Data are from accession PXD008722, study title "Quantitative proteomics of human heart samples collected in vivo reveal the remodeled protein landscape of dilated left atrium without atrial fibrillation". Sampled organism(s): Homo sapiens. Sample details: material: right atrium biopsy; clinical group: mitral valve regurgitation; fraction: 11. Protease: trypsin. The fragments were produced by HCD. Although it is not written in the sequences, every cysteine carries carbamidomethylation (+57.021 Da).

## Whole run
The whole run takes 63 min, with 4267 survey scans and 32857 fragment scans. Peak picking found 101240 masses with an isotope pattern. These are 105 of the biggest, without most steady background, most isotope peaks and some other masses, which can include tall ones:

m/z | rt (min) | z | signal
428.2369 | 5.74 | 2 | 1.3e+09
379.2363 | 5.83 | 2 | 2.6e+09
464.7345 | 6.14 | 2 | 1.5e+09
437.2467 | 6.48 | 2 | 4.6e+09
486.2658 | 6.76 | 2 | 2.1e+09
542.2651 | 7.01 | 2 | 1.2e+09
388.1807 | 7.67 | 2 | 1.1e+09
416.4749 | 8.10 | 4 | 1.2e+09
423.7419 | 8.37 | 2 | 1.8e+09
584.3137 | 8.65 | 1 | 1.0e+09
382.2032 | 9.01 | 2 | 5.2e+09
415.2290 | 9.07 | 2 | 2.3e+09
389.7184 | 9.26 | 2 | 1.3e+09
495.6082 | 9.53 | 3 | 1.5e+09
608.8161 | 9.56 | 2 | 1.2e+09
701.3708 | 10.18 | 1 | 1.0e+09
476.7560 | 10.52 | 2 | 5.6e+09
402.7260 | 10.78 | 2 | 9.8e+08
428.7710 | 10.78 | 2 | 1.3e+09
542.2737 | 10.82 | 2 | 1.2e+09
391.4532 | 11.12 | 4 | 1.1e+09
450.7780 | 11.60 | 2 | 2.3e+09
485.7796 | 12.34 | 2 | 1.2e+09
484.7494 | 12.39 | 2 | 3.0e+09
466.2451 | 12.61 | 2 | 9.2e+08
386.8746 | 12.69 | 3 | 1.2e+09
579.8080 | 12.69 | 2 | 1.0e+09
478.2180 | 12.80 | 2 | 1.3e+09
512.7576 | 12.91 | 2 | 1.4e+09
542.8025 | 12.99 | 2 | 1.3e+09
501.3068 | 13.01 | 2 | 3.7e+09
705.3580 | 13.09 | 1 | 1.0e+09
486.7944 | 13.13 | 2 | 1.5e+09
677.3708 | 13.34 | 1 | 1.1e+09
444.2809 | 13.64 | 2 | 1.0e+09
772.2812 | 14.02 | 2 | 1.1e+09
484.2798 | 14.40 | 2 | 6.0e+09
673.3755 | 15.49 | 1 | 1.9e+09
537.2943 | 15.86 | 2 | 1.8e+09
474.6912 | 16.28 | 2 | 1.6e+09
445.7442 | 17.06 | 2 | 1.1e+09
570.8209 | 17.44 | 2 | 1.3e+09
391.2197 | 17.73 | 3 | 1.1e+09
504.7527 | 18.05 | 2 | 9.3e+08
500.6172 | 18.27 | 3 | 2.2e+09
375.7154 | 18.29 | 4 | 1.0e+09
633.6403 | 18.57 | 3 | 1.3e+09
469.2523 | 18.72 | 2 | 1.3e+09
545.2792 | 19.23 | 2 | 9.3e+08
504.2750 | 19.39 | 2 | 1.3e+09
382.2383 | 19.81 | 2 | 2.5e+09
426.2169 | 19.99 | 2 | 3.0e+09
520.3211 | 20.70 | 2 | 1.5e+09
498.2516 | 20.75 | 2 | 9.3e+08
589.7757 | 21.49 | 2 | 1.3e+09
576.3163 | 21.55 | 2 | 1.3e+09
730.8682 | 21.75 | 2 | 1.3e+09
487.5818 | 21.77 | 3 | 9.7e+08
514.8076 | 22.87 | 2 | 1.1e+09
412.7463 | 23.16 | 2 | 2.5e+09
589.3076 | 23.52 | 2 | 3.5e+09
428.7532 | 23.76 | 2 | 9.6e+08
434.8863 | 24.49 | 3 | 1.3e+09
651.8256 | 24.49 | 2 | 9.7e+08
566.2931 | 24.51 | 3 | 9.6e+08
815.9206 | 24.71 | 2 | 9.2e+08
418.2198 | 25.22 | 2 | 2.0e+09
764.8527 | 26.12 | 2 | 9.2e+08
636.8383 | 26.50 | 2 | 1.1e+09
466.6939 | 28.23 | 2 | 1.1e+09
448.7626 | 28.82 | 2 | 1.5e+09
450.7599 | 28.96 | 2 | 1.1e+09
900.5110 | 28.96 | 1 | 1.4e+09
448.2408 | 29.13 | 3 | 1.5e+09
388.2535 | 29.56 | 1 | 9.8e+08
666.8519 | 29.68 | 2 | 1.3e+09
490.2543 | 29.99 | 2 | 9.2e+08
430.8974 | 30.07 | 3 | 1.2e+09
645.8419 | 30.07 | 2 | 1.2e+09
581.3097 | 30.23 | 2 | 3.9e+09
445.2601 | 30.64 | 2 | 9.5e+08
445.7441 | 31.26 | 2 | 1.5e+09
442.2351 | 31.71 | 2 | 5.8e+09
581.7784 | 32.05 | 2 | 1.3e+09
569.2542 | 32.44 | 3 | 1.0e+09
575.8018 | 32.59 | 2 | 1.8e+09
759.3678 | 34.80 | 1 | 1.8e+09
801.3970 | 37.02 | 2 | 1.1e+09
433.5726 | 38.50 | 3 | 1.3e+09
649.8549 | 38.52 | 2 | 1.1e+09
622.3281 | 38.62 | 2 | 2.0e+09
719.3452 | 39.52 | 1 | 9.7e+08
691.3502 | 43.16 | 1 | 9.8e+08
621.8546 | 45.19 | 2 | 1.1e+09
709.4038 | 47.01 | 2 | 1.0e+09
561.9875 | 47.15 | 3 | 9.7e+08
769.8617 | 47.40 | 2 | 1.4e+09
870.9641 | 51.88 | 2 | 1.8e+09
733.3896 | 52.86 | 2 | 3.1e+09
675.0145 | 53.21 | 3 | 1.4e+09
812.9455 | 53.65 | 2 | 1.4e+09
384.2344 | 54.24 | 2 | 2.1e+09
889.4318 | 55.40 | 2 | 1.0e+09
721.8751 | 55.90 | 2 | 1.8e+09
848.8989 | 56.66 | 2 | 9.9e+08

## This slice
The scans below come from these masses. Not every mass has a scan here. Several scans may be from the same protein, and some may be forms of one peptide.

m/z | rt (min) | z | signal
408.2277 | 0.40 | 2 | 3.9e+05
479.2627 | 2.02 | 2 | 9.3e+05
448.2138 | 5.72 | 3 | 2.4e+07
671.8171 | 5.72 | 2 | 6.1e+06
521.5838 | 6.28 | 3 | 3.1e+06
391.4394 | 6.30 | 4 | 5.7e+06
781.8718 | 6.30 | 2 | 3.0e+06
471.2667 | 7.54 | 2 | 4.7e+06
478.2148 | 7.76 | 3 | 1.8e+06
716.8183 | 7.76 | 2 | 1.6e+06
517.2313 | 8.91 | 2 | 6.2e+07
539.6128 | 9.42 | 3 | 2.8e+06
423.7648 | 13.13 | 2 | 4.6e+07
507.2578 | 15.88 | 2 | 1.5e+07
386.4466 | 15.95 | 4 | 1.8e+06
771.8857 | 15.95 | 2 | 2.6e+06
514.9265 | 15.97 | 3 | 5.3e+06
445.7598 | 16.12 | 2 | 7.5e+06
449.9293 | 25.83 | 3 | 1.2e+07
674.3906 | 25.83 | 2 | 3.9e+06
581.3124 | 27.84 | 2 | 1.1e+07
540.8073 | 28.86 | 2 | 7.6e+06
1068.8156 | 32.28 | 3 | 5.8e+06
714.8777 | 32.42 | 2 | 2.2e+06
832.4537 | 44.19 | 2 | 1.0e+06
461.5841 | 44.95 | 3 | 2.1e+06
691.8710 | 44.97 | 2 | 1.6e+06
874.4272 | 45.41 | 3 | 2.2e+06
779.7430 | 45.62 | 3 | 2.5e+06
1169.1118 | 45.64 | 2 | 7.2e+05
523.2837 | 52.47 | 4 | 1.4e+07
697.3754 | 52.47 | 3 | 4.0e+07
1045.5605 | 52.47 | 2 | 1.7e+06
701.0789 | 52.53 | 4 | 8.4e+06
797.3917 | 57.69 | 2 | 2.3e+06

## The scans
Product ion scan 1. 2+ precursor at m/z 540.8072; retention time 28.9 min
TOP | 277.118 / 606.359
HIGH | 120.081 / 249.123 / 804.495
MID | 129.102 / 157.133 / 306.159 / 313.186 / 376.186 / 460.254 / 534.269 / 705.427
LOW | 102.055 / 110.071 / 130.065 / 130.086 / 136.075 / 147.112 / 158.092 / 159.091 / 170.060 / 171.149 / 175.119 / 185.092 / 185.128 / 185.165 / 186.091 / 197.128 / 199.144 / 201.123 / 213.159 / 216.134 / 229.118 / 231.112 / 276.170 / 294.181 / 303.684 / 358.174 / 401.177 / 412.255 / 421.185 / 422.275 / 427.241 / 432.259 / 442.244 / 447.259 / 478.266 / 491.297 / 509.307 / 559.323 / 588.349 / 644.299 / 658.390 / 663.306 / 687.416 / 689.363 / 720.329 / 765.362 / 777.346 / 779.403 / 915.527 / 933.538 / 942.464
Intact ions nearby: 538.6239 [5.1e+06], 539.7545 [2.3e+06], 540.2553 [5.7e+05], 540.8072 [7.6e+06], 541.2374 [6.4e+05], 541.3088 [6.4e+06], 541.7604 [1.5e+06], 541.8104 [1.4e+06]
Putative peptide: FEVVPSKFK
P(correct): 99%
Other possibilities: none
Protein: Probable bifunctional dTTP/UTP pyrophosphatase/methyltransferase protein (ASMTL, O95671)
What each peak is: [(147.112, "y_1"), (294.181, "y_2"), (422.275, "y_3"), (509.307, "y_4"), (606.359, "y_5"), (303.684, "y_5^2+"), (705.427, "y_6"), (804.495, "y_7"), (933.538, "y_8"), (277.118, "b_2"), (376.186, "b_3"), (129.102, "y_1-18"), (130.086, "y_1-17"), (276.170, "y_2-18"), (491.297, "y_4-18"), (588.349, "y_5-18"), (687.416, "y_6-18"), (915.527, "y_8-18"), (358.174, "b_3-18"), (249.123, "a_2"), (171.149, "int(VV-28)"), (185.092, "int(PS)"), (197.128, "int(VP)"), (199.144, "int(VV)"), (201.123, "int(EV-28)"), (216.134, "int(SK)"), (229.118, "int(EV)"), (313.186, "int(PSK)"), (412.255, "int(VPSK)"), (460.254, "int(PSKF)"), (102.055, "immonium E"), (120.081, "immonium F")]

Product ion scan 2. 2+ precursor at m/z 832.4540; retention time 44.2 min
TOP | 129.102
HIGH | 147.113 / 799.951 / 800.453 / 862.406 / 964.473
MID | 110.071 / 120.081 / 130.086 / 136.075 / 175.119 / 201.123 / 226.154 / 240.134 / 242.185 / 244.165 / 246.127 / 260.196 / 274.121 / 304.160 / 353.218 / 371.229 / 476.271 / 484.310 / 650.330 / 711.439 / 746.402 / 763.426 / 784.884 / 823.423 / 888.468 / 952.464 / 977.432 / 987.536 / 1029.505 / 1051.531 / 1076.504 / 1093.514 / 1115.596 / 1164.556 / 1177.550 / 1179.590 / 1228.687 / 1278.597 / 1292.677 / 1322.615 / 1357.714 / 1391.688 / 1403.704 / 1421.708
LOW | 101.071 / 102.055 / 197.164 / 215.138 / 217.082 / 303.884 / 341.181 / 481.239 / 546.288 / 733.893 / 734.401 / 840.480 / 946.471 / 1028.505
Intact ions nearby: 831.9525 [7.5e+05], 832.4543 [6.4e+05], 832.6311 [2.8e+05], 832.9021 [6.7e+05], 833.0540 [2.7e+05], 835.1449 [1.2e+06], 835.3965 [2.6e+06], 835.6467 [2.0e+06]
Putative peptide: KLELQVESM(+15.99)LSEIK at M+1
P(correct): 99%
Other possibilities: none
Protein: Optineurin (OPTN, Q96CV9)
What each peak is: [(147.113, "y_1"), (260.196, "y_2"), (476.271, "y_4"), (823.423, "y_7"), (952.464, "y_8"), (1051.531, "y_9"), (1179.590, "y_10"), (1292.677, "y_11"), (1421.708, "y_12"), (242.185, "b_2"), (371.229, "b_3"), (484.310, "b_4"), (711.439, "b_6"), (840.480, "b_7"), (1403.704, "b_12"), (129.102, "y_1-18"), (130.086, "y_1-17"), (888.468, "y_8-64"), (987.536, "y_9-64"), (1115.596, "y_10-64"), (1357.714, "y_12-64"), (353.218, "b_3-18"), (799.951, "prec-64^2+"), (101.071, "immonium Q"), (102.055, "immonium E"), (800.453, "prec-64^2+ isotope")]

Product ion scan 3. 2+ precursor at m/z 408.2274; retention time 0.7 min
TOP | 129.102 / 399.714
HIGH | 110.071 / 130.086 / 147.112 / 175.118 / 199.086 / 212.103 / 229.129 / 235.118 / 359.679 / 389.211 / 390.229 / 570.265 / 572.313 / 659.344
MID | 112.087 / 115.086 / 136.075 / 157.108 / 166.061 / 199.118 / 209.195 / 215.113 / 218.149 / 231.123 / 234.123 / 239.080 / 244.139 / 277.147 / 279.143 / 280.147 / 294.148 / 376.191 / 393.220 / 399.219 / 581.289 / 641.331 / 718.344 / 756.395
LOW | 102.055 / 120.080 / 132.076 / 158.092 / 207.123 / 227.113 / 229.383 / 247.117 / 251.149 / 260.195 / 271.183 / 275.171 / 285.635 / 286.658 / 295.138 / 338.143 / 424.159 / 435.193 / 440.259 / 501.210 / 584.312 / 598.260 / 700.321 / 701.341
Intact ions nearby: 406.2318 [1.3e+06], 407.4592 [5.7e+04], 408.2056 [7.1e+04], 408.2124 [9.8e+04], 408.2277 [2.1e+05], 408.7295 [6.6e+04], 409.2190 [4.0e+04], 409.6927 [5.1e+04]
Putative peptide: RSPVSGGR
P(correct): 95%
Other possibilities: none
Protein: Plexin-D1 (PLXND1, Q9Y4D7)
What each peak is: [(175.118, "y_1"), (376.191, "y_4"), (572.313, "y_6"), (286.658, "y_6^2+"), (659.344, "y_7"), (244.139, "b_2"), (440.259, "b_4"), (584.312, "b_6"), (641.331, "b_7"), (157.108, "y_1-18"), (158.092, "y_1-17"), (215.113, "y_2-17"), (229.129, "y_5-18^2+"), (227.113, "b_2-17"), (399.219, "prec-18^2+"), (399.714, "prec-17^2+"), (112.087, "immonium R-17")]

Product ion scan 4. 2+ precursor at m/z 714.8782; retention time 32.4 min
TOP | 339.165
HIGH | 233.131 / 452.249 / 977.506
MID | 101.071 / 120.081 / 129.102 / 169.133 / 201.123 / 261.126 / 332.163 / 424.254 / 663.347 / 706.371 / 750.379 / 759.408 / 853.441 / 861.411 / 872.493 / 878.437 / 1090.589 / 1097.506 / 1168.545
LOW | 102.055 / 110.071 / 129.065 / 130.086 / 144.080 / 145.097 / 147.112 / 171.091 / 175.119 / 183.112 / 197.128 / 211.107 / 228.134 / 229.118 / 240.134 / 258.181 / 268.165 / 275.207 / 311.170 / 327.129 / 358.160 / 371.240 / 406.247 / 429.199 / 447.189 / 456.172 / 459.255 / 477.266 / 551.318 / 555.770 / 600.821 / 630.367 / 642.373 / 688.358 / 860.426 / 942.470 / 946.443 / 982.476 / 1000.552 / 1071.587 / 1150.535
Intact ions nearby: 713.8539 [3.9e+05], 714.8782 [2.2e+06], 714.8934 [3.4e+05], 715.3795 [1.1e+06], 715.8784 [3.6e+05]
Putative peptide: DLEAQIEAANKAR
P(correct): 90%
Other possibilities: none
Protein: Myosin-10 (MYH10, P35580)
What each peak is: [(175.119, "y_1"), (630.367, "y_6"), (759.408, "y_7"), (872.493, "y_8"), (1000.552, "y_9"), (1071.587, "y_10"), (600.821, "y_11^2+"), (229.118, "b_2"), (358.160, "b_3"), (429.199, "b_4"), (211.107, "b_2-18"), (201.123, "a_2"), (101.071, "immonium Q"), (102.055, "immonium E")]

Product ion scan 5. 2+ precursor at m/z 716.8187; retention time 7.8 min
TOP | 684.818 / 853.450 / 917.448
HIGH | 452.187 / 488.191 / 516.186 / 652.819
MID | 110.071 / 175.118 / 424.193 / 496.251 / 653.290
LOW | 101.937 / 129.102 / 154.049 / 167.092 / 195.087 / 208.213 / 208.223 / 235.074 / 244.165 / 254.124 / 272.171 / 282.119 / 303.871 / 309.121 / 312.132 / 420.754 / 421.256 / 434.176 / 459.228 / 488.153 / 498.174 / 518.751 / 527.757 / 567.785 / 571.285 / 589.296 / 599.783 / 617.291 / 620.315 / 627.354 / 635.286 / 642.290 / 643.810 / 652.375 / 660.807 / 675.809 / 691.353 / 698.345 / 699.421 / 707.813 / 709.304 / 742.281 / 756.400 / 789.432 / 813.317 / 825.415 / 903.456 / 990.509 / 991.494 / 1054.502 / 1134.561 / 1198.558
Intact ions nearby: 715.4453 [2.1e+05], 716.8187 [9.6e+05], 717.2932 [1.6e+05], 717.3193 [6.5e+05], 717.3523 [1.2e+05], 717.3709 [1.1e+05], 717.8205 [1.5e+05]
Putative peptide: SM(+15.99)SGHPEAAQM(+15.99)VR
P(correct): 99%
Other possibilities: none
Protein: Cytoskeleton-associated protein 5 (CKAP5, Q14008)
What each peak is: [(175.118, "y_1"), (620.315, "y_5"), (691.353, "y_6"), (917.448, "y_8"), (459.228, "y_8^2+"), (1054.502, "y_9"), (527.757, "y_9^2+"), (1198.558, "y_11"), (599.783, "y_11^2+"), (235.074, "b_2"), (516.186, "b_5"), (742.281, "b_7"), (813.317, "b_8"), (627.354, "y_6-64"), (756.400, "y_7-64"), (853.450, "y_8-64"), (990.509, "y_9-64"), (518.751, "y_9-18^2+"), (1134.561, "y_11-64"), (567.785, "y_11-64^2+"), (452.187, "b_5-64"), (498.174, "b_5-18"), (488.191, "a_5"), (684.818, "prec-64^2+"), (707.813, "prec-18^2+"), (282.119, "int(SGH)"), (110.071, "immonium H")]

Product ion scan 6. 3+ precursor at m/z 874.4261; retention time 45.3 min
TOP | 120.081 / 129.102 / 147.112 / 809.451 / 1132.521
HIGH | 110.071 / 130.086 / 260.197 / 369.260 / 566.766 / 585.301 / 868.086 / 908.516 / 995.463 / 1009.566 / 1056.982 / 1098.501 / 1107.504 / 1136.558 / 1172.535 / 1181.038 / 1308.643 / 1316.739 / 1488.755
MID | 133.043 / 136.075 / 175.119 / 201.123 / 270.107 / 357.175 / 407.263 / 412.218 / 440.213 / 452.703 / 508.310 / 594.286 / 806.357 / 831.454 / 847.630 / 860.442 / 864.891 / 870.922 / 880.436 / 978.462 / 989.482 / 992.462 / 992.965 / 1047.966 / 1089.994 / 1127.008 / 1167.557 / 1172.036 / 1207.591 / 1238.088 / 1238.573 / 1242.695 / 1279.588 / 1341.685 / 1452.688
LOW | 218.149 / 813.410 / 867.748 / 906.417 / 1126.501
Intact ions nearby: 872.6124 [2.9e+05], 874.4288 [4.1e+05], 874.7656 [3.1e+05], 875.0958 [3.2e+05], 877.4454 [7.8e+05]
Putative peptide: not identified

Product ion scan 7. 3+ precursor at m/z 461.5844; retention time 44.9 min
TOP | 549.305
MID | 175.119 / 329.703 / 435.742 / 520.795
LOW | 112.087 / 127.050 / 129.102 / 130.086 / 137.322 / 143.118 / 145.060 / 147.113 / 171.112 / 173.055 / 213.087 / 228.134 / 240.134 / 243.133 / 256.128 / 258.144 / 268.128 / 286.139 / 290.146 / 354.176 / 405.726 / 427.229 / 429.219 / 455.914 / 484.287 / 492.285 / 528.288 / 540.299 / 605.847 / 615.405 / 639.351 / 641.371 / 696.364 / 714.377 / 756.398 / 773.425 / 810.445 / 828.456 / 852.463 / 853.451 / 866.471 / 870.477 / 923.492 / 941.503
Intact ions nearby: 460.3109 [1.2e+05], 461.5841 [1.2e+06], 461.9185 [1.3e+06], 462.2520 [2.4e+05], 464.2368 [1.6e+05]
Putative peptide: DGLGGLPDIVRDR
P(correct): 99%
Other possibilities: none
Protein: Ubiquitin carboxyl-terminal hydrolase 5 (USP5, P45974)
What each peak is: [(175.119, "y_1"), (290.146, "y_2"), (329.703, "y_5^2+"), (773.425, "y_6"), (870.477, "y_7"), (435.742, "y_7^2+"), (492.285, "y_8^2+"), (520.795, "y_9^2+"), (549.305, "y_10^2+"), (605.847, "y_11^2+"), (173.055, "b_2"), (286.139, "b_3"), (429.219, "y_3-17"), (528.288, "y_4-17"), (641.371, "y_5-17"), (756.398, "y_6-17"), (852.463, "y_7-18"), (853.451, "y_7-17"), (427.229, "y_7-17^2+"), (540.299, "y_10-18^2+"), (268.128, "b_3-18"), (145.060, "a_2"), (258.144, "a_3"), (143.118, "int(GL-28)"), (171.112, "int(GL)"), (213.087, "int(PD)"), (228.134, "int(GLG)"), (484.287, "int(DIVR)"), (696.364, "int(PDIVRD)"), (112.087, "immonium R-17")]

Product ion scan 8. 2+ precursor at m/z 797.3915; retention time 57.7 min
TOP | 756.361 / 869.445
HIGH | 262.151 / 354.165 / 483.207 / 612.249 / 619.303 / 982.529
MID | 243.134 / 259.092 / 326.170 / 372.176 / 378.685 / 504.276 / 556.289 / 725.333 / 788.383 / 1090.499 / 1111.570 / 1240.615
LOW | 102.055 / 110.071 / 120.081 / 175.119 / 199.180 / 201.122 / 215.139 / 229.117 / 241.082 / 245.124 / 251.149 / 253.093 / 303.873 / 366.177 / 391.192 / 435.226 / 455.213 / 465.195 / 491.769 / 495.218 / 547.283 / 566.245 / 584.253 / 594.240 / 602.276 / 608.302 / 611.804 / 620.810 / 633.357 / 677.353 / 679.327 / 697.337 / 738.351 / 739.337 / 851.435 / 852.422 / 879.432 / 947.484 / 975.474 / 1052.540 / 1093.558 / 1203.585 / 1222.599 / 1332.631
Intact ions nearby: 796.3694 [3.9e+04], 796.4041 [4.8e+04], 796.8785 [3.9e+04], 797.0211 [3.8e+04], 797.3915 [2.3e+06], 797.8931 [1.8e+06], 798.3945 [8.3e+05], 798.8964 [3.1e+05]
Putative peptide: (-17.03)-QELEEILHDLESR
P(correct): 99%
Other possibilities: none
Protein: Myosin-10 (MYH10, P35580)
What each peak is: [(175.119, "y_1"), (262.151, "y_2"), (391.192, "y_3"), (504.276, "y_4"), (619.303, "y_5"), (756.361, "y_6"), (378.685, "y_6^2+"), (869.445, "y_7"), (435.226, "y_7^2+"), (982.529, "y_8"), (491.769, "y_8^2+"), (1111.570, "y_9"), (556.289, "y_9^2+"), (1240.615, "y_10"), (620.810, "y_10^2+"), (677.353, "y_11^2+"), (241.082, "b_2"), (354.165, "b_3"), (483.207, "b_4"), (612.249, "b_5"), (725.333, "b_6"), (975.474, "b_8"), (1090.499, "b_9"), (1203.585, "b_10"), (1332.631, "b_11"), (245.124, "y_2-17"), (602.276, "y_5-17"), (738.351, "y_6-18"), (739.337, "y_6-17"), (851.435, "y_7-18"), (852.422, "y_7-17"), (1093.558, "y_9-18"), (547.283, "y_9-18^2+"), (1222.599, "y_10-18"), (611.804, "y_10-18^2+"), (465.195, "b_4-18"), (594.240, "b_5-18"), (326.170, "a_3"), (455.213, "a_4"), (584.253, "a_5"), (697.337, "a_6"), (947.484, "a_8"), (788.383, "prec-18^2+"), (201.122, "int(DL-28)"), (215.139, "int(EL-28)"), (229.117, "int(DL)"), (243.134, "int(EL)"), (251.149, "int(LH)"), (253.093, "int(HD)"), (259.092, "int(EE)"), (366.177, "int(LHD)"), (372.176, "int(ELE)"), (495.218, "int(HDLE)"), (102.055, "immonium E"), (110.071, "immonium H")]

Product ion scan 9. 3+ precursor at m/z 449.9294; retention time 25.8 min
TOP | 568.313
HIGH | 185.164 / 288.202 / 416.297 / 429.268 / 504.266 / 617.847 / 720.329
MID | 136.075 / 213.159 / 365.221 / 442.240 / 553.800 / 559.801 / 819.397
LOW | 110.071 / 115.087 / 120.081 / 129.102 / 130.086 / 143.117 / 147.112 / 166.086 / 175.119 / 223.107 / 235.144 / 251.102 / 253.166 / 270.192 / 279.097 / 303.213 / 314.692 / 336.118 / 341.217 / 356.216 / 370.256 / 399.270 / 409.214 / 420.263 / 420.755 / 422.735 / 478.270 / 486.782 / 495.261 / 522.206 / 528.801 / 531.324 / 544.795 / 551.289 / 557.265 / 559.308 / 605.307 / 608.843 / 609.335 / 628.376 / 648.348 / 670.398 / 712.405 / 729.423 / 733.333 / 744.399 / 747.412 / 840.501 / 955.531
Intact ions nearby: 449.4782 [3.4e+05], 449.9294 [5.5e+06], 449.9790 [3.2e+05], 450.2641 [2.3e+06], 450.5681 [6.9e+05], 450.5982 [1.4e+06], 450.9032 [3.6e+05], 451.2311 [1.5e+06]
Putative peptide: LVYDGIRDIRK
P(correct): 99%
Other possibilities: none
Protein: Catenin alpha-1 (CTNNA1, P35221)
What each peak is: [(147.112, "y_1"), (303.213, "y_2"), (416.297, "y_3"), (531.324, "y_4"), (429.268, "y_7^2+"), (486.782, "y_8^2+"), (568.313, "y_9^2+"), (617.847, "y_10^2+"), (213.159, "b_2"), (129.102, "y_1-18"), (130.086, "y_1-17"), (399.270, "y_3-17"), (670.398, "y_5-17"), (840.501, "y_7-17"), (420.263, "y_7-18^2+"), (420.755, "y_7-17^2+"), (955.531, "y_8-17"), (478.270, "y_8-17^2+"), (559.308, "y_9-18^2+"), (559.801, "y_9-17^2+"), (608.843, "y_10-18^2+"), (609.335, "y_10-17^2+"), (185.164, "a_2"), (251.102, "int(YD-28)"), (270.192, "int(IR)"), (279.097, "int(YD)"), (336.118, "int(YDG)"), (442.240, "int(DGIR)"), (136.075, "immonium Y")]

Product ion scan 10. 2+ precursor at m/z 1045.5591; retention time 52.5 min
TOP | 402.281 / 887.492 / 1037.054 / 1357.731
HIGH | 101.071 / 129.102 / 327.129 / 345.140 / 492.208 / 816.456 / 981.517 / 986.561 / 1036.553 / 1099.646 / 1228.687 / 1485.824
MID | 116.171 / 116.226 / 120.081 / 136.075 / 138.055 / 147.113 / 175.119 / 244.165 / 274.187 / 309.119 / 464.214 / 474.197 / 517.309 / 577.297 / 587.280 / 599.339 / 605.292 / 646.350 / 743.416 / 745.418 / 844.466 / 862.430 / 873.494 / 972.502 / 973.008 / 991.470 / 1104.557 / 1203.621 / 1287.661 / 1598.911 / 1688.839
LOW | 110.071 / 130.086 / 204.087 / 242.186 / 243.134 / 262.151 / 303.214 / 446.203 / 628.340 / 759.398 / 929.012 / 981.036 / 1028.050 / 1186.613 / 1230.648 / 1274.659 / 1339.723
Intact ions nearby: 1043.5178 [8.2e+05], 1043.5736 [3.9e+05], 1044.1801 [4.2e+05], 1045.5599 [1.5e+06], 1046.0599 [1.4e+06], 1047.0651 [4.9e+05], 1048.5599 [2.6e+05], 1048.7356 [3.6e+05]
Putative peptide: ESQFLKEELVAAVEDVRK
P(correct): 99%
Other possibilities: none
Protein: Catenin alpha-1 (CTNNA1, P35221)
What each peak is: [(147.113, "y_1"), (303.214, "y_2"), (402.281, "y_3"), (517.309, "y_4"), (646.350, "y_5"), (745.418, "y_6"), (816.456, "y_7"), (887.492, "y_8"), (986.561, "y_9"), (1099.646, "y_10"), (1228.687, "y_11"), (1357.731, "y_12"), (1485.824, "y_13"), (743.416, "y_13^2+"), (1598.911, "y_14"), (873.494, "y_15^2+"), (981.036, "y_17^2+"), (345.140, "b_3"), (492.208, "b_4"), (605.292, "b_5"), (862.430, "b_7"), (991.470, "b_8"), (1104.557, "b_9"), (1203.621, "b_10"), (1274.659, "b_11"), (1688.839, "b_15"), (972.502, "b_17^2+"), (129.102, "y_1-18"), (130.086, "y_1-17"), (628.340, "y_5-18"), (1339.723, "y_12-18"), (929.012, "y_16-17^2+"), (327.129, "b_3-18"), (474.197, "b_4-18"), (587.280, "b_5-18"), (464.214, "a_4"), (577.297, "a_5"), (1036.553, "prec-18^2+"), (1037.054, "prec-17^2+"), (242.186, "int(LK)"), (243.134, "int(EL)"), (101.071, "immonium Q"), (120.081, "immonium F"), (973.008, "b_17^2+ isotope")]

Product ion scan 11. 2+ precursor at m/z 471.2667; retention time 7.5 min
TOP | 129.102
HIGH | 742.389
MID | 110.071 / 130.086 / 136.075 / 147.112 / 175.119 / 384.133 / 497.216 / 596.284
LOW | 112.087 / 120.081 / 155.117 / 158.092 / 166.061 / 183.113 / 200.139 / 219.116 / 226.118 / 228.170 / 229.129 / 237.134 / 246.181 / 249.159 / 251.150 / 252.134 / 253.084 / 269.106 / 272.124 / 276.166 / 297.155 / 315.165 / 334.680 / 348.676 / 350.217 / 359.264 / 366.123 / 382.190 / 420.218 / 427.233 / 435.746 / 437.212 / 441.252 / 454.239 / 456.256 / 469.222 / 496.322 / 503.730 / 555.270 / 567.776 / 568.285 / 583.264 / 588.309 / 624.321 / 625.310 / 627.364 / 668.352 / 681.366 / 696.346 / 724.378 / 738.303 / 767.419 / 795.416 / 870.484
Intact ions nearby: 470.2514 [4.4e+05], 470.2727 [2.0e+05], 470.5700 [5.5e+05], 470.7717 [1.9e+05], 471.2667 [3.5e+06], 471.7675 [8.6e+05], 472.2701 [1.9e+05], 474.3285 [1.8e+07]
Putative peptide: AKDMHLVK
P(correct): 99%
Other possibilities: none
Protein: Rab3 GTPase-activating protein non-catalytic subunit (RAB3GAP2, Q9H2M9)
What each peak is: [(147.112, "y_1"), (246.181, "y_2"), (359.264, "y_3"), (496.322, "y_4"), (627.364, "y_5"), (742.389, "y_6"), (870.484, "y_7"), (435.746, "y_7^2+"), (200.139, "b_2"), (315.165, "b_3"), (583.264, "b_5"), (696.346, "b_6"), (348.676, "b_6^2+"), (795.416, "b_7"), (129.102, "y_1-18"), (130.086, "y_1-17"), (228.170, "y_2-18"), (724.378, "y_6-18"), (427.233, "y_7-17^2+"), (183.113, "b_2-17"), (297.155, "b_3-18"), (555.270, "a_5"), (668.352, "a_6"), (767.419, "a_7"), (350.217, "int(HLV)"), (382.190, "int(MHL)"), (384.133, "int(DMH)"), (497.216, "int(DMHL)"), (110.071, "immonium H")]

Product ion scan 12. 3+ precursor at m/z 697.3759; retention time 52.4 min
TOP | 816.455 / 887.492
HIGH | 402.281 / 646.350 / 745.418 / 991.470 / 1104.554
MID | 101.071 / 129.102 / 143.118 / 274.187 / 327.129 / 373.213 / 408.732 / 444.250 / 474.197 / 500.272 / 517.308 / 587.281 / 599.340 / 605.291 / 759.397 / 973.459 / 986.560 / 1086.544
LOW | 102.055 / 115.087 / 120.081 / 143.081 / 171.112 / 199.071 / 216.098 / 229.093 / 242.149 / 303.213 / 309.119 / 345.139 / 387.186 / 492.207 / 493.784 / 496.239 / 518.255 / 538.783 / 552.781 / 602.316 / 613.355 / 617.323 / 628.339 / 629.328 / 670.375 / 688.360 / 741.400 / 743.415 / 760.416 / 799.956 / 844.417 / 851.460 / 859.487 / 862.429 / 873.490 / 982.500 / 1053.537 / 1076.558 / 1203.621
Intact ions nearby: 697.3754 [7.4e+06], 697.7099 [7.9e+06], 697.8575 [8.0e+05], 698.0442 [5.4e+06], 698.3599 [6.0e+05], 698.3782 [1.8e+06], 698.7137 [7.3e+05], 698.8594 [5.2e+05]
Same neutral mass as scan 10, in a different charge state and at about the same time. The peaks in common include that scan's y_4, y_5, y_6, y_7, y_8, y_9, y_13^2+ and y_15^2+.
Putative peptide: ESQFLKEELVAAVEDVRK
P(correct): 99%
Other possibilities: none
Protein: Catenin alpha-1 (CTNNA1, P35221)
What each peak is: [(303.213, "y_2"), (402.281, "y_3"), (517.308, "y_4"), (646.350, "y_5"), (745.418, "y_6"), (373.213, "y_6^2+"), (816.455, "y_7"), (408.732, "y_7^2+"), (887.492, "y_8"), (444.250, "y_8^2+"), (986.560, "y_9"), (493.784, "y_9^2+"), (743.415, "y_13^2+"), (799.956, "y_14^2+"), (873.490, "y_15^2+"), (345.139, "b_3"), (492.207, "b_4"), (605.291, "b_5"), (862.429, "b_7"), (991.470, "b_8"), (496.239, "b_8^2+"), (1104.554, "b_9"), (552.781, "b_9^2+"), (1203.621, "b_10"), (602.316, "b_10^2+"), (129.102, "y_1-18"), (628.339, "y_5-18"), (629.328, "y_5-17"), (199.071, "b_2-18"), (327.129, "b_3-18"), (474.197, "b_4-18"), (587.281, "b_5-18"), (844.417, "b_7-18"), (973.459, "b_8-18"), (1086.544, "b_9-18"), (102.055, "a_1"), (1076.558, "a_9"), (115.087, "int(AA-28)"), (143.081, "int(AA)"), (143.118, "int(VA-28)"), (171.112, "int(VA)"), (216.098, "int(SQ)"), (242.149, "int(VAA)"), (387.186, "int(KEE)"), (500.272, "int(LKEE)"), (101.071, "immonium Q"), (120.081, "immonium F")]

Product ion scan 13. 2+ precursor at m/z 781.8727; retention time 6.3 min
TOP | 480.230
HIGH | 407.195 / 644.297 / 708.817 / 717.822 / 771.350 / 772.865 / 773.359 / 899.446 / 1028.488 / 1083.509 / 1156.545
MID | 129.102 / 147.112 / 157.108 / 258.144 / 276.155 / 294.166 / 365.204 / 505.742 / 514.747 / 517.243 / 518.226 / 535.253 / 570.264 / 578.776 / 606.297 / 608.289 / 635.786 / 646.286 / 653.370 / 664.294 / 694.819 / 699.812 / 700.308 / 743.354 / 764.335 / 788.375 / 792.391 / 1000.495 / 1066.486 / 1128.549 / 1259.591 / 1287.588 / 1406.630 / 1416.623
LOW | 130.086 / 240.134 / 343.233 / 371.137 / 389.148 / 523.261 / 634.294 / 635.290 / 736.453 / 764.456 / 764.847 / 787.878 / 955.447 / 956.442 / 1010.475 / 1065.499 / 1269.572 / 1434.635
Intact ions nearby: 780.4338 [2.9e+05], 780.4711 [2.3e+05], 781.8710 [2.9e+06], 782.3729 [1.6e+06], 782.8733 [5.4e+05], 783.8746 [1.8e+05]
Putative peptide: RHADQYKEQMEK
P(correct): 99%
Other possibilities: none
Protein: Myosin-10 (MYH10, P35580)
What each peak is: [(147.112, "y_1"), (276.155, "y_2"), (407.195, "y_3"), (535.253, "y_4"), (664.294, "y_5"), (792.391, "y_6"), (955.447, "y_7"), (1083.509, "y_8"), (1269.572, "y_10"), (635.290, "y_10^2+"), (1406.630, "y_11"), (294.166, "b_2"), (365.204, "b_3"), (480.230, "b_4"), (608.289, "b_5"), (771.350, "b_6"), (899.446, "b_7"), (1028.488, "b_8"), (514.747, "b_8^2+"), (1156.545, "b_9"), (578.776, "b_9^2+"), (1287.588, "b_10"), (644.297, "b_10^2+"), (1416.623, "b_11"), (708.817, "b_11^2+"), (129.102, "y_1-18"), (130.086, "y_1-17"), (258.144, "y_2-18"), (517.243, "y_4-18"), (518.226, "y_4-17"), (646.286, "y_5-18"), (1065.499, "y_8-18"), (1066.486, "y_8-17"), (694.819, "y_11-18^2+"), (1010.475, "b_8-18"), (505.742, "b_8-18^2+"), (570.264, "b_9-17^2+"), (635.786, "b_10-17^2+"), (699.812, "b_11-18^2+"), (700.308, "b_11-17^2+"), (743.354, "a_6"), (1000.495, "a_8"), (1128.549, "a_9"), (1259.591, "a_10"), (772.865, "prec-18^2+"), (773.359, "prec-17^2+"), (371.137, "int(EQM-18)"), (389.148, "int(EQM)")]

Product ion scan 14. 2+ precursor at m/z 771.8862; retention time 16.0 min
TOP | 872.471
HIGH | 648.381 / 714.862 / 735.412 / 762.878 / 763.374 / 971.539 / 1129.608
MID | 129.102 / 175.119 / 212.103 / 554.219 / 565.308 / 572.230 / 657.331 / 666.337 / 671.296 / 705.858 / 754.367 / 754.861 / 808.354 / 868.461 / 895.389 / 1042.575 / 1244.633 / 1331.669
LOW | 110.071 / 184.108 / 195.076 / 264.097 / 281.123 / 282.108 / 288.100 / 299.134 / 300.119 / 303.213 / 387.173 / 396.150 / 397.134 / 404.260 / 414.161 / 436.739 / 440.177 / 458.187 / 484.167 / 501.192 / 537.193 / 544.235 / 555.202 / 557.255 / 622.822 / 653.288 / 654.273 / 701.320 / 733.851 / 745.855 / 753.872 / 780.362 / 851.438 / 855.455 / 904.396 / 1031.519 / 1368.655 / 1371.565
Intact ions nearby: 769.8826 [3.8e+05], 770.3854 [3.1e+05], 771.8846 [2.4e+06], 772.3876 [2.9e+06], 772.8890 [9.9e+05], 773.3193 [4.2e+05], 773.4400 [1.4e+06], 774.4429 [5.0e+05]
Putative peptide: NPSDSAVHSPFTKR
P(correct): 99%
Other possibilities: none
Protein: Ubiquitin-associated protein 2-like (UBAP2L, Q14157)
What each peak is: [(175.119, "y_1"), (303.213, "y_2"), (404.260, "y_3"), (648.381, "y_5"), (735.412, "y_6"), (872.471, "y_7"), (436.739, "y_7^2+"), (971.539, "y_8"), (1042.575, "y_9"), (1129.608, "y_10"), (565.308, "y_10^2+"), (1244.633, "y_11"), (622.822, "y_11^2+"), (1331.669, "y_12"), (666.337, "y_12^2+"), (714.862, "y_13^2+"), (212.103, "b_2"), (299.134, "b_3"), (414.161, "b_4"), (501.192, "b_5"), (572.230, "b_6"), (671.296, "b_7"), (808.354, "b_8"), (895.389, "b_9"), (1368.655, "b_13"), (657.331, "y_12-18^2+"), (705.858, "y_13-18^2+"), (195.076, "b_2-17"), (281.123, "b_3-18"), (282.108, "b_3-17"), (396.150, "b_4-18"), (397.134, "b_4-17"), (484.167, "b_5-17"), (554.219, "b_6-18"), (555.202, "b_6-17"), (653.288, "b_7-18"), (654.273, "b_7-17"), (184.108, "a_2"), (544.235, "a_6"), (780.362, "a_8"), (762.878, "prec-18^2+"), (763.374, "prec-17^2+"), (300.119, "int(PSD)"), (458.187, "int(PSDSA)"), (557.255, "int(PSDSAV)"), (110.071, "immonium H")]

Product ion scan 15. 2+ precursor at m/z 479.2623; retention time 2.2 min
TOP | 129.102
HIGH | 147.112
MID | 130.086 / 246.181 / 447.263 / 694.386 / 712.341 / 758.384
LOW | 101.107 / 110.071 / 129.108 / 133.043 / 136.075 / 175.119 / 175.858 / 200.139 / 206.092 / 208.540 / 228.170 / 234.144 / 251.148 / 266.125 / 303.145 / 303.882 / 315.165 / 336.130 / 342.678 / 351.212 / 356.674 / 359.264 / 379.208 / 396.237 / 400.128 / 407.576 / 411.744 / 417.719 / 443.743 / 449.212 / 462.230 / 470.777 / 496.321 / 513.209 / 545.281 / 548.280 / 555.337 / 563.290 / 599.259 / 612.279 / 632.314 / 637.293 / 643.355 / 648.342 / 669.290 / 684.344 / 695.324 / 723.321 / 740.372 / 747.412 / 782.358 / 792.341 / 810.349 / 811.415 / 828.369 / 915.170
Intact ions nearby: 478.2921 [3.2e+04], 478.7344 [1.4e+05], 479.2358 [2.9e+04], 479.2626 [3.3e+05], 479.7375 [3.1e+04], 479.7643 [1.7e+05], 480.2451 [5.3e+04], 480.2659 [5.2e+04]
Against scan 11, this peptide measures about 15.99 Da heavier. The peaks in common include that scan's b_2, b_3, y_1, y_2, y_3 and y_4. Shifted by that mass, divided by the ion's charge: scan 11's b_5 to 599.259, b_6 to 712.341, b_6^2+ to 356.674, b_7 to 811.415, y_5 to 643.355.
Putative peptide: AKDM(+15.99)HLVK
P(correct): 99%
Other possibilities: none
Protein: Rab3 GTPase-activating protein non-catalytic subunit (RAB3GAP2, Q9H2M9)
What each peak is: [(147.112, "y_1"), (246.181, "y_2"), (359.264, "y_3"), (496.321, "y_4"), (643.355, "y_5"), (758.384, "y_6"), (443.743, "y_7^2+"), (200.139, "b_2"), (315.165, "b_3"), (599.259, "b_5"), (712.341, "b_6"), (356.674, "b_6^2+"), (811.415, "b_7"), (129.102, "y_1-18"), (130.086, "y_1-17"), (228.170, "y_2-18"), (694.386, "y_6-64"), (740.372, "y_6-18"), (411.744, "y_7-64^2+"), (648.342, "b_6-64"), (747.412, "b_7-64"), (684.344, "a_6"), (447.263, "prec-64^2+"), (400.128, "int(DM(+15.99)H)"), (513.209, "int(DM(+15.99)HL)"), (101.107, "immonium K"), (110.071, "immonium H")]

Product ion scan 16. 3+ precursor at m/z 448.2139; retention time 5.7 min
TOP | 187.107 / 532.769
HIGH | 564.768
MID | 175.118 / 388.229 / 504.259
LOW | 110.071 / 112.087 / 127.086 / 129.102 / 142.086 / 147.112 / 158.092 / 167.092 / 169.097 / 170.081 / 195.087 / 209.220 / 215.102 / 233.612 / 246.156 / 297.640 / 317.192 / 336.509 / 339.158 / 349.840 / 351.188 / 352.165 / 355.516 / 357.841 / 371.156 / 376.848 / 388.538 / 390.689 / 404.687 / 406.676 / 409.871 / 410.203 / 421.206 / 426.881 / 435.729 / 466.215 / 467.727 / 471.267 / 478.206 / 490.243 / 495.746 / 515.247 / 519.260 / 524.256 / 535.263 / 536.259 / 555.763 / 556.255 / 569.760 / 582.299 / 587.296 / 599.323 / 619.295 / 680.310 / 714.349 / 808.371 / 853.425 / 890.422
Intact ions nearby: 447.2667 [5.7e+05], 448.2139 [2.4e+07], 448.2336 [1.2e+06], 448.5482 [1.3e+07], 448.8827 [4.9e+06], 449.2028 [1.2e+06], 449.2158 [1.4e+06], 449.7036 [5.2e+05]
Putative peptide: DVGHRDQM(+15.99)AAAR
P(correct): 99%
Other possibilities: none
Protein: Catenin alpha-1 (CTNNA1, P35221)
What each peak is: [(175.118, "y_1"), (246.156, "y_2"), (317.192, "y_3"), (388.229, "y_4"), (535.263, "y_5"), (467.727, "y_8^2+"), (536.259, "y_9^2+"), (357.841, "y_9^3+"), (564.768, "y_10^2+"), (376.848, "y_10^3+"), (409.871, "y_11^3+"), (215.102, "b_2"), (680.310, "b_6"), (808.371, "b_7"), (404.687, "b_7^2+"), (478.206, "b_8^2+"), (158.092, "y_1-17"), (471.267, "y_5-64"), (599.323, "y_6-64"), (714.349, "y_7-64"), (435.729, "y_8-64^2+"), (504.259, "y_9-64^2+"), (532.769, "y_10-64^2+"), (555.763, "y_10-18^2+"), (556.255, "y_10-17^2+"), (187.107, "a_2"), (426.881, "prec-64^3+"), (167.092, "int(GH-28)"), (195.087, "int(GH)"), (351.188, "int(GHR)"), (466.215, "int(GHRD)"), (110.071, "immonium H"), (112.087, "immonium R-17"), (410.203, "y_11^3+ isotope")]

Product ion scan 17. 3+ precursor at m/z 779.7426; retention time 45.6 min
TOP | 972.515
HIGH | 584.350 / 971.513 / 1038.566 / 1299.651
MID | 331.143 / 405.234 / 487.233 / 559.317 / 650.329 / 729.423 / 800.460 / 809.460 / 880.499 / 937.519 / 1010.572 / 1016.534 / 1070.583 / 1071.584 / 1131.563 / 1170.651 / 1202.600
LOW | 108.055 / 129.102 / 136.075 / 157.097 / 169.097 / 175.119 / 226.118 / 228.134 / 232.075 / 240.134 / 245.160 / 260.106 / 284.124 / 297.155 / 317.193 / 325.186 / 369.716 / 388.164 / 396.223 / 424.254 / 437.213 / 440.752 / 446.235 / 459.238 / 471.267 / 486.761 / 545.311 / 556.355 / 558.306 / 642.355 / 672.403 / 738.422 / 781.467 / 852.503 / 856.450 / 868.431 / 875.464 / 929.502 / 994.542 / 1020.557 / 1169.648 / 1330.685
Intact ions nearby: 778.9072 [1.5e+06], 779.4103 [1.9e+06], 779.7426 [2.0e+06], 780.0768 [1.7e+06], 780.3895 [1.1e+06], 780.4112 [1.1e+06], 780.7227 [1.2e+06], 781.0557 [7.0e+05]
Putative peptide: RSGVALPGAAGTPADSEAGLLEAAR
P(correct): 99%
Other possibilities: none
Protein: Inactive phospholipase C-like protein 1 (PLCL1, Q15111)
What each peak is: [(175.119, "y_1"), (317.193, "y_3"), (446.235, "y_4"), (559.317, "y_5"), (672.403, "y_6"), (729.423, "y_7"), (800.460, "y_8"), (929.502, "y_9"), (1016.534, "y_10"), (1131.563, "y_11"), (1202.600, "y_12"), (1299.651, "y_13"), (650.329, "y_13^2+"), (471.267, "b_5"), (584.350, "b_6"), (738.422, "b_8"), (369.716, "b_8^2+"), (809.460, "b_9"), (405.234, "b_9^2+"), (880.499, "b_10"), (440.752, "b_10^2+"), (937.519, "b_11"), (1038.566, "b_12"), (868.431, "y_19-18^2+"), (1020.557, "b_12-18"), (556.355, "a_6"), (781.467, "a_9"), (852.503, "a_10"), (1010.572, "a_12"), (129.102, "int(GV-28)"), (157.097, "int(GV)"), (169.097, "int(PA)"), (226.118, "int(PGA)"), (228.134, "int(GVA)"), (284.124, "int(PAD)"), (297.155, "int(PGAA)")]

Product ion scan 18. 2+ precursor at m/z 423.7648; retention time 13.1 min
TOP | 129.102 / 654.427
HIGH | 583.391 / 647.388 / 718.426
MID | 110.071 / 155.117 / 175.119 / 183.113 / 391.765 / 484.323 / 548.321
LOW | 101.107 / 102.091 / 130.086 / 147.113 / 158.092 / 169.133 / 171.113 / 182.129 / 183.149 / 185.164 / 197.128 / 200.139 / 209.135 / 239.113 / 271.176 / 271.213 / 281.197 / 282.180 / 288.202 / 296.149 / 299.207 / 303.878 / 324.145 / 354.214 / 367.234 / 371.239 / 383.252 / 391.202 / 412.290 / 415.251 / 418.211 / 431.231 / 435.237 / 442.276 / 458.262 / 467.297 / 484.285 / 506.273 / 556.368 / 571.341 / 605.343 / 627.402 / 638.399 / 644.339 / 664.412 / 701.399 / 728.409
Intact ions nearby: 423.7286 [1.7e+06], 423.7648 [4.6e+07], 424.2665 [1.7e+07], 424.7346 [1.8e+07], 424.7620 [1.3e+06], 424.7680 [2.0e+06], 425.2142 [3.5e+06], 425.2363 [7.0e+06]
Putative peptide: KAVLM(+15.99)IR
P(correct): 99%
Other possibilities: none
Protein: Catenin alpha-1 (CTNNA1, P35221) (or a close relative)
What each peak is: [(175.119, "y_1"), (288.202, "y_2"), (435.237, "y_3"), (548.321, "y_4"), (647.388, "y_5"), (718.426, "y_6"), (200.139, "b_2"), (299.207, "b_3"), (412.290, "b_4"), (158.092, "y_1-17"), (271.176, "y_2-17"), (371.239, "y_3-64"), (418.211, "y_3-17"), (484.323, "y_4-64"), (583.391, "y_5-64"), (654.427, "y_6-64"), (701.399, "y_6-17"), (182.129, "b_2-18"), (183.113, "b_2-17"), (281.197, "b_3-18"), (282.180, "b_3-17"), (101.107, "a_1"), (271.213, "a_3"), (391.765, "prec-64^2+"), (415.251, "prec-17^2+"), (431.231, "int(AVLM(+15.99))")]

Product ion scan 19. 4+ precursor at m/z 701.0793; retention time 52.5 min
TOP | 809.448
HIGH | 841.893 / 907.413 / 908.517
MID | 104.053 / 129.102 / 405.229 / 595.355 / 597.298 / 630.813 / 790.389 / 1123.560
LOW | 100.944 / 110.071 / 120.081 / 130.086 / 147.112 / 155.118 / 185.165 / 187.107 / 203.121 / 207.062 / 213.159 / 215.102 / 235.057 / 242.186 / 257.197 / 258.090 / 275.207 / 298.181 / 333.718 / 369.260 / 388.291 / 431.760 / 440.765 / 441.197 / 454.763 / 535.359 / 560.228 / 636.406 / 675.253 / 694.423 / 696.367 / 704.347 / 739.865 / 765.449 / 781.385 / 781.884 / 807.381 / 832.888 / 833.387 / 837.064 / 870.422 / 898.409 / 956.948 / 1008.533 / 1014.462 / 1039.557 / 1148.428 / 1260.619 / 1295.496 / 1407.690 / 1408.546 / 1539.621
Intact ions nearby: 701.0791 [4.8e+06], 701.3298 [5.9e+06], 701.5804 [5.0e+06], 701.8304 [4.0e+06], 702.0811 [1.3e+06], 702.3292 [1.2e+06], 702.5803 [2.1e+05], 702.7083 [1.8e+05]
Putative peptide: no reliable match

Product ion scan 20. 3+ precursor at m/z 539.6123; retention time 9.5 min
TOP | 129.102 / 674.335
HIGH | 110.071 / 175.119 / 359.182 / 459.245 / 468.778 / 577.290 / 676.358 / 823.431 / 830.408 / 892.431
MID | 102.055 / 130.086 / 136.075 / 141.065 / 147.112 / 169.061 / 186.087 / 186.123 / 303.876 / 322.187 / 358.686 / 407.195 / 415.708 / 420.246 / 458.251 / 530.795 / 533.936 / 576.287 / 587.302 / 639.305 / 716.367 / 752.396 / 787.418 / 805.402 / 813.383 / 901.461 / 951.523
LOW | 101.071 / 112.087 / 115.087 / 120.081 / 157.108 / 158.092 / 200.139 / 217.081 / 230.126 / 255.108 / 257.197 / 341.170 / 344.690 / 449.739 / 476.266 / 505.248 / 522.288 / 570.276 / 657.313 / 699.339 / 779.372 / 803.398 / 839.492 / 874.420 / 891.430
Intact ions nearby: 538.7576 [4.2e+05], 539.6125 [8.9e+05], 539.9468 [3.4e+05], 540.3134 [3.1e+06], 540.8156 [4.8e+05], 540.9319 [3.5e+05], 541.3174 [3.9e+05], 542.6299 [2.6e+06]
Putative peptide: KRSNTENLSQHFR
P(correct): 99%
Other possibilities: none
Protein: LIM domain and actin-binding protein 1 (LIMA1, Q9UHB6)
What each peak is: [(175.119, "y_1"), (322.187, "y_2"), (459.245, "y_3"), (230.126, "y_3^2+"), (587.302, "y_4"), (674.335, "y_5"), (787.418, "y_6"), (901.461, "y_7"), (716.367, "b_6"), (358.686, "b_6^2+"), (830.408, "b_7"), (415.708, "b_7^2+"), (157.108, "y_1-18"), (158.092, "y_1-17"), (570.276, "y_4-17"), (657.313, "y_5-17"), (699.339, "b_6-17"), (813.383, "b_7-17"), (407.195, "b_7-17^2+"), (533.936, "prec-17^3+"), (101.071, "immonium Q"), (102.055, "immonium E"), (110.071, "immonium H"), (112.087, "immonium R-17"), (120.081, "immonium F")]

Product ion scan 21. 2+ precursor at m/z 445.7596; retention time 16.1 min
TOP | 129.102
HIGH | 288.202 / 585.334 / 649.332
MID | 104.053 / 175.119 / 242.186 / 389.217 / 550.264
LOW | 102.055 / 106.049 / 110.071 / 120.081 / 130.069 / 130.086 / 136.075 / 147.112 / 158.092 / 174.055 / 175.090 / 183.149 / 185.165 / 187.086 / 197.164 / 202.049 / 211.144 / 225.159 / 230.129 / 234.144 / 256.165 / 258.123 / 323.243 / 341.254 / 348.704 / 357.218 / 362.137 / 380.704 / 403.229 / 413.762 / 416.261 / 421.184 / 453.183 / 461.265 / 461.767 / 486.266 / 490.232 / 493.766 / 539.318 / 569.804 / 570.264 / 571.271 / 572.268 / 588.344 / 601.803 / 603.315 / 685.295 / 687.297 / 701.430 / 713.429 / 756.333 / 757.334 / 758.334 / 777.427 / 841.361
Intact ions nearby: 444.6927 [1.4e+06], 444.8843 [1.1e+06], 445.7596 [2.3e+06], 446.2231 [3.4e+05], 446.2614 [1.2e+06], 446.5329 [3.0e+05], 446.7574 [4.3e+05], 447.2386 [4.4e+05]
Putative peptide: LKVM(+15.99)DLR
P(correct): 99%
Other possibilities: none
Protein: Troponin I, slow skeletal muscle (TNNI1, P19237)
What each peak is: [(175.119, "y_1"), (288.202, "y_2"), (403.229, "y_3"), (550.264, "y_4"), (649.332, "y_5"), (777.427, "y_6"), (389.217, "y_6^2+"), (242.186, "b_2"), (341.254, "b_3"), (603.315, "b_5"), (158.092, "y_1-17"), (486.266, "y_4-64"), (585.334, "y_5-64"), (713.429, "y_6-64"), (357.218, "y_6-64^2+"), (380.704, "y_6-17^2+"), (225.159, "b_2-17"), (323.243, "b_3-18"), (539.318, "b_5-64"), (413.762, "prec-64^2+"), (362.137, "int(VM(+15.99)D)"), (490.232, "int(KVM(+15.99)D)"), (104.053, "immonium M")]

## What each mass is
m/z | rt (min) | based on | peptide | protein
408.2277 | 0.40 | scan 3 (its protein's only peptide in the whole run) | RSPVSGGR | PLXND1 (rests on one peptide)
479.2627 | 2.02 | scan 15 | AKDM(+15.99)HLVK | RAB3GAP2
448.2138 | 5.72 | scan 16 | DVGHRDQM(+15.99)AAAR | CTNNA1
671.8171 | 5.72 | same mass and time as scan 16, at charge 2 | DVGHRDQM(+15.99)AAAR | CTNNA1
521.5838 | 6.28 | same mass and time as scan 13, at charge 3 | RHADQYKEQMEK | MYH10
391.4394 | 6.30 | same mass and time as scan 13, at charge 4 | RHADQYKEQMEK | MYH10
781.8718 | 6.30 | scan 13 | RHADQYKEQMEK | MYH10
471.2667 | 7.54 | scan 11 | AKDMHLVK | RAB3GAP2
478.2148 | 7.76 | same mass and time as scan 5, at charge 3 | SM(+15.99)SGHPEAAQM(+15.99)VR | CKAP5
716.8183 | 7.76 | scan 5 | SM(+15.99)SGHPEAAQM(+15.99)VR | CKAP5
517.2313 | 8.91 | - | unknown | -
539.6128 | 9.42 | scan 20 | KRSNTENLSQHFR | LIMA1
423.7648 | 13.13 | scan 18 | KAVLM(+15.99)IR | CTNNA1 (or a close relative)
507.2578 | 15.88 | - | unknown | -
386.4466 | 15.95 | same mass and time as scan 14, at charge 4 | NPSDSAVHSPFTKR | UBAP2L
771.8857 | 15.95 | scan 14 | NPSDSAVHSPFTKR | UBAP2L
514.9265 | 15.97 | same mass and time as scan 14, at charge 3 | NPSDSAVHSPFTKR | UBAP2L
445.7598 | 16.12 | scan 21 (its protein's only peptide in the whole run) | LKVM(+15.99)DLR | TNNI1 (rests on one peptide)
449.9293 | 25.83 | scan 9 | LVYDGIRDIRK | CTNNA1
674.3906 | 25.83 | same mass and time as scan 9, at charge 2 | LVYDGIRDIRK | CTNNA1
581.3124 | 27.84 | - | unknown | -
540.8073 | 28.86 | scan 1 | FEVVPSKFK | ASMTL
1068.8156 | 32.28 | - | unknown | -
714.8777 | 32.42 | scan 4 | DLEAQIEAANKAR | MYH10
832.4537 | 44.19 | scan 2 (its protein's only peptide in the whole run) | KLELQVESM(+15.99)LSEIK at M+1 | OPTN (rests on one peptide)
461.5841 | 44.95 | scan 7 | DGLGGLPDIVRDR | USP5
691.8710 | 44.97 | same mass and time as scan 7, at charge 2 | DGLGGLPDIVRDR | USP5
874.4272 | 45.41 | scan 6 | unknown | -
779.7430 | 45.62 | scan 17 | RSGVALPGAAGTPADSEAGLLEAAR | PLCL1
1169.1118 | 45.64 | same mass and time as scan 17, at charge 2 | RSGVALPGAAGTPADSEAGLLEAAR | PLCL1
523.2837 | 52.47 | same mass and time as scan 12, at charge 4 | ESQFLKEELVAAVEDVRK | CTNNA1
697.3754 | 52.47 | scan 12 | ESQFLKEELVAAVEDVRK | CTNNA1
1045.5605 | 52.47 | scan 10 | ESQFLKEELVAAVEDVRK | CTNNA1
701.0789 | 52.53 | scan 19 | unknown | -
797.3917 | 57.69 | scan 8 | (-17.03)-QELEEILHDLESR | MYH10

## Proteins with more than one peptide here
- Scans 4, 8 and 13: 3 peptides of Myosin-10 (MYH10, P35580). These scans cover residues 918-930, 1628-1640 and 1863-1874 of its 1976 residues.
- Scans 9, 10, 12, 16 and 18: 4 peptides of Catenin alpha-1 (CTNNA1, P35221). These scans cover residues 82-99, 200-211 and 617-633 of its 906 residues. 1 of the peptides could also come from a close relative.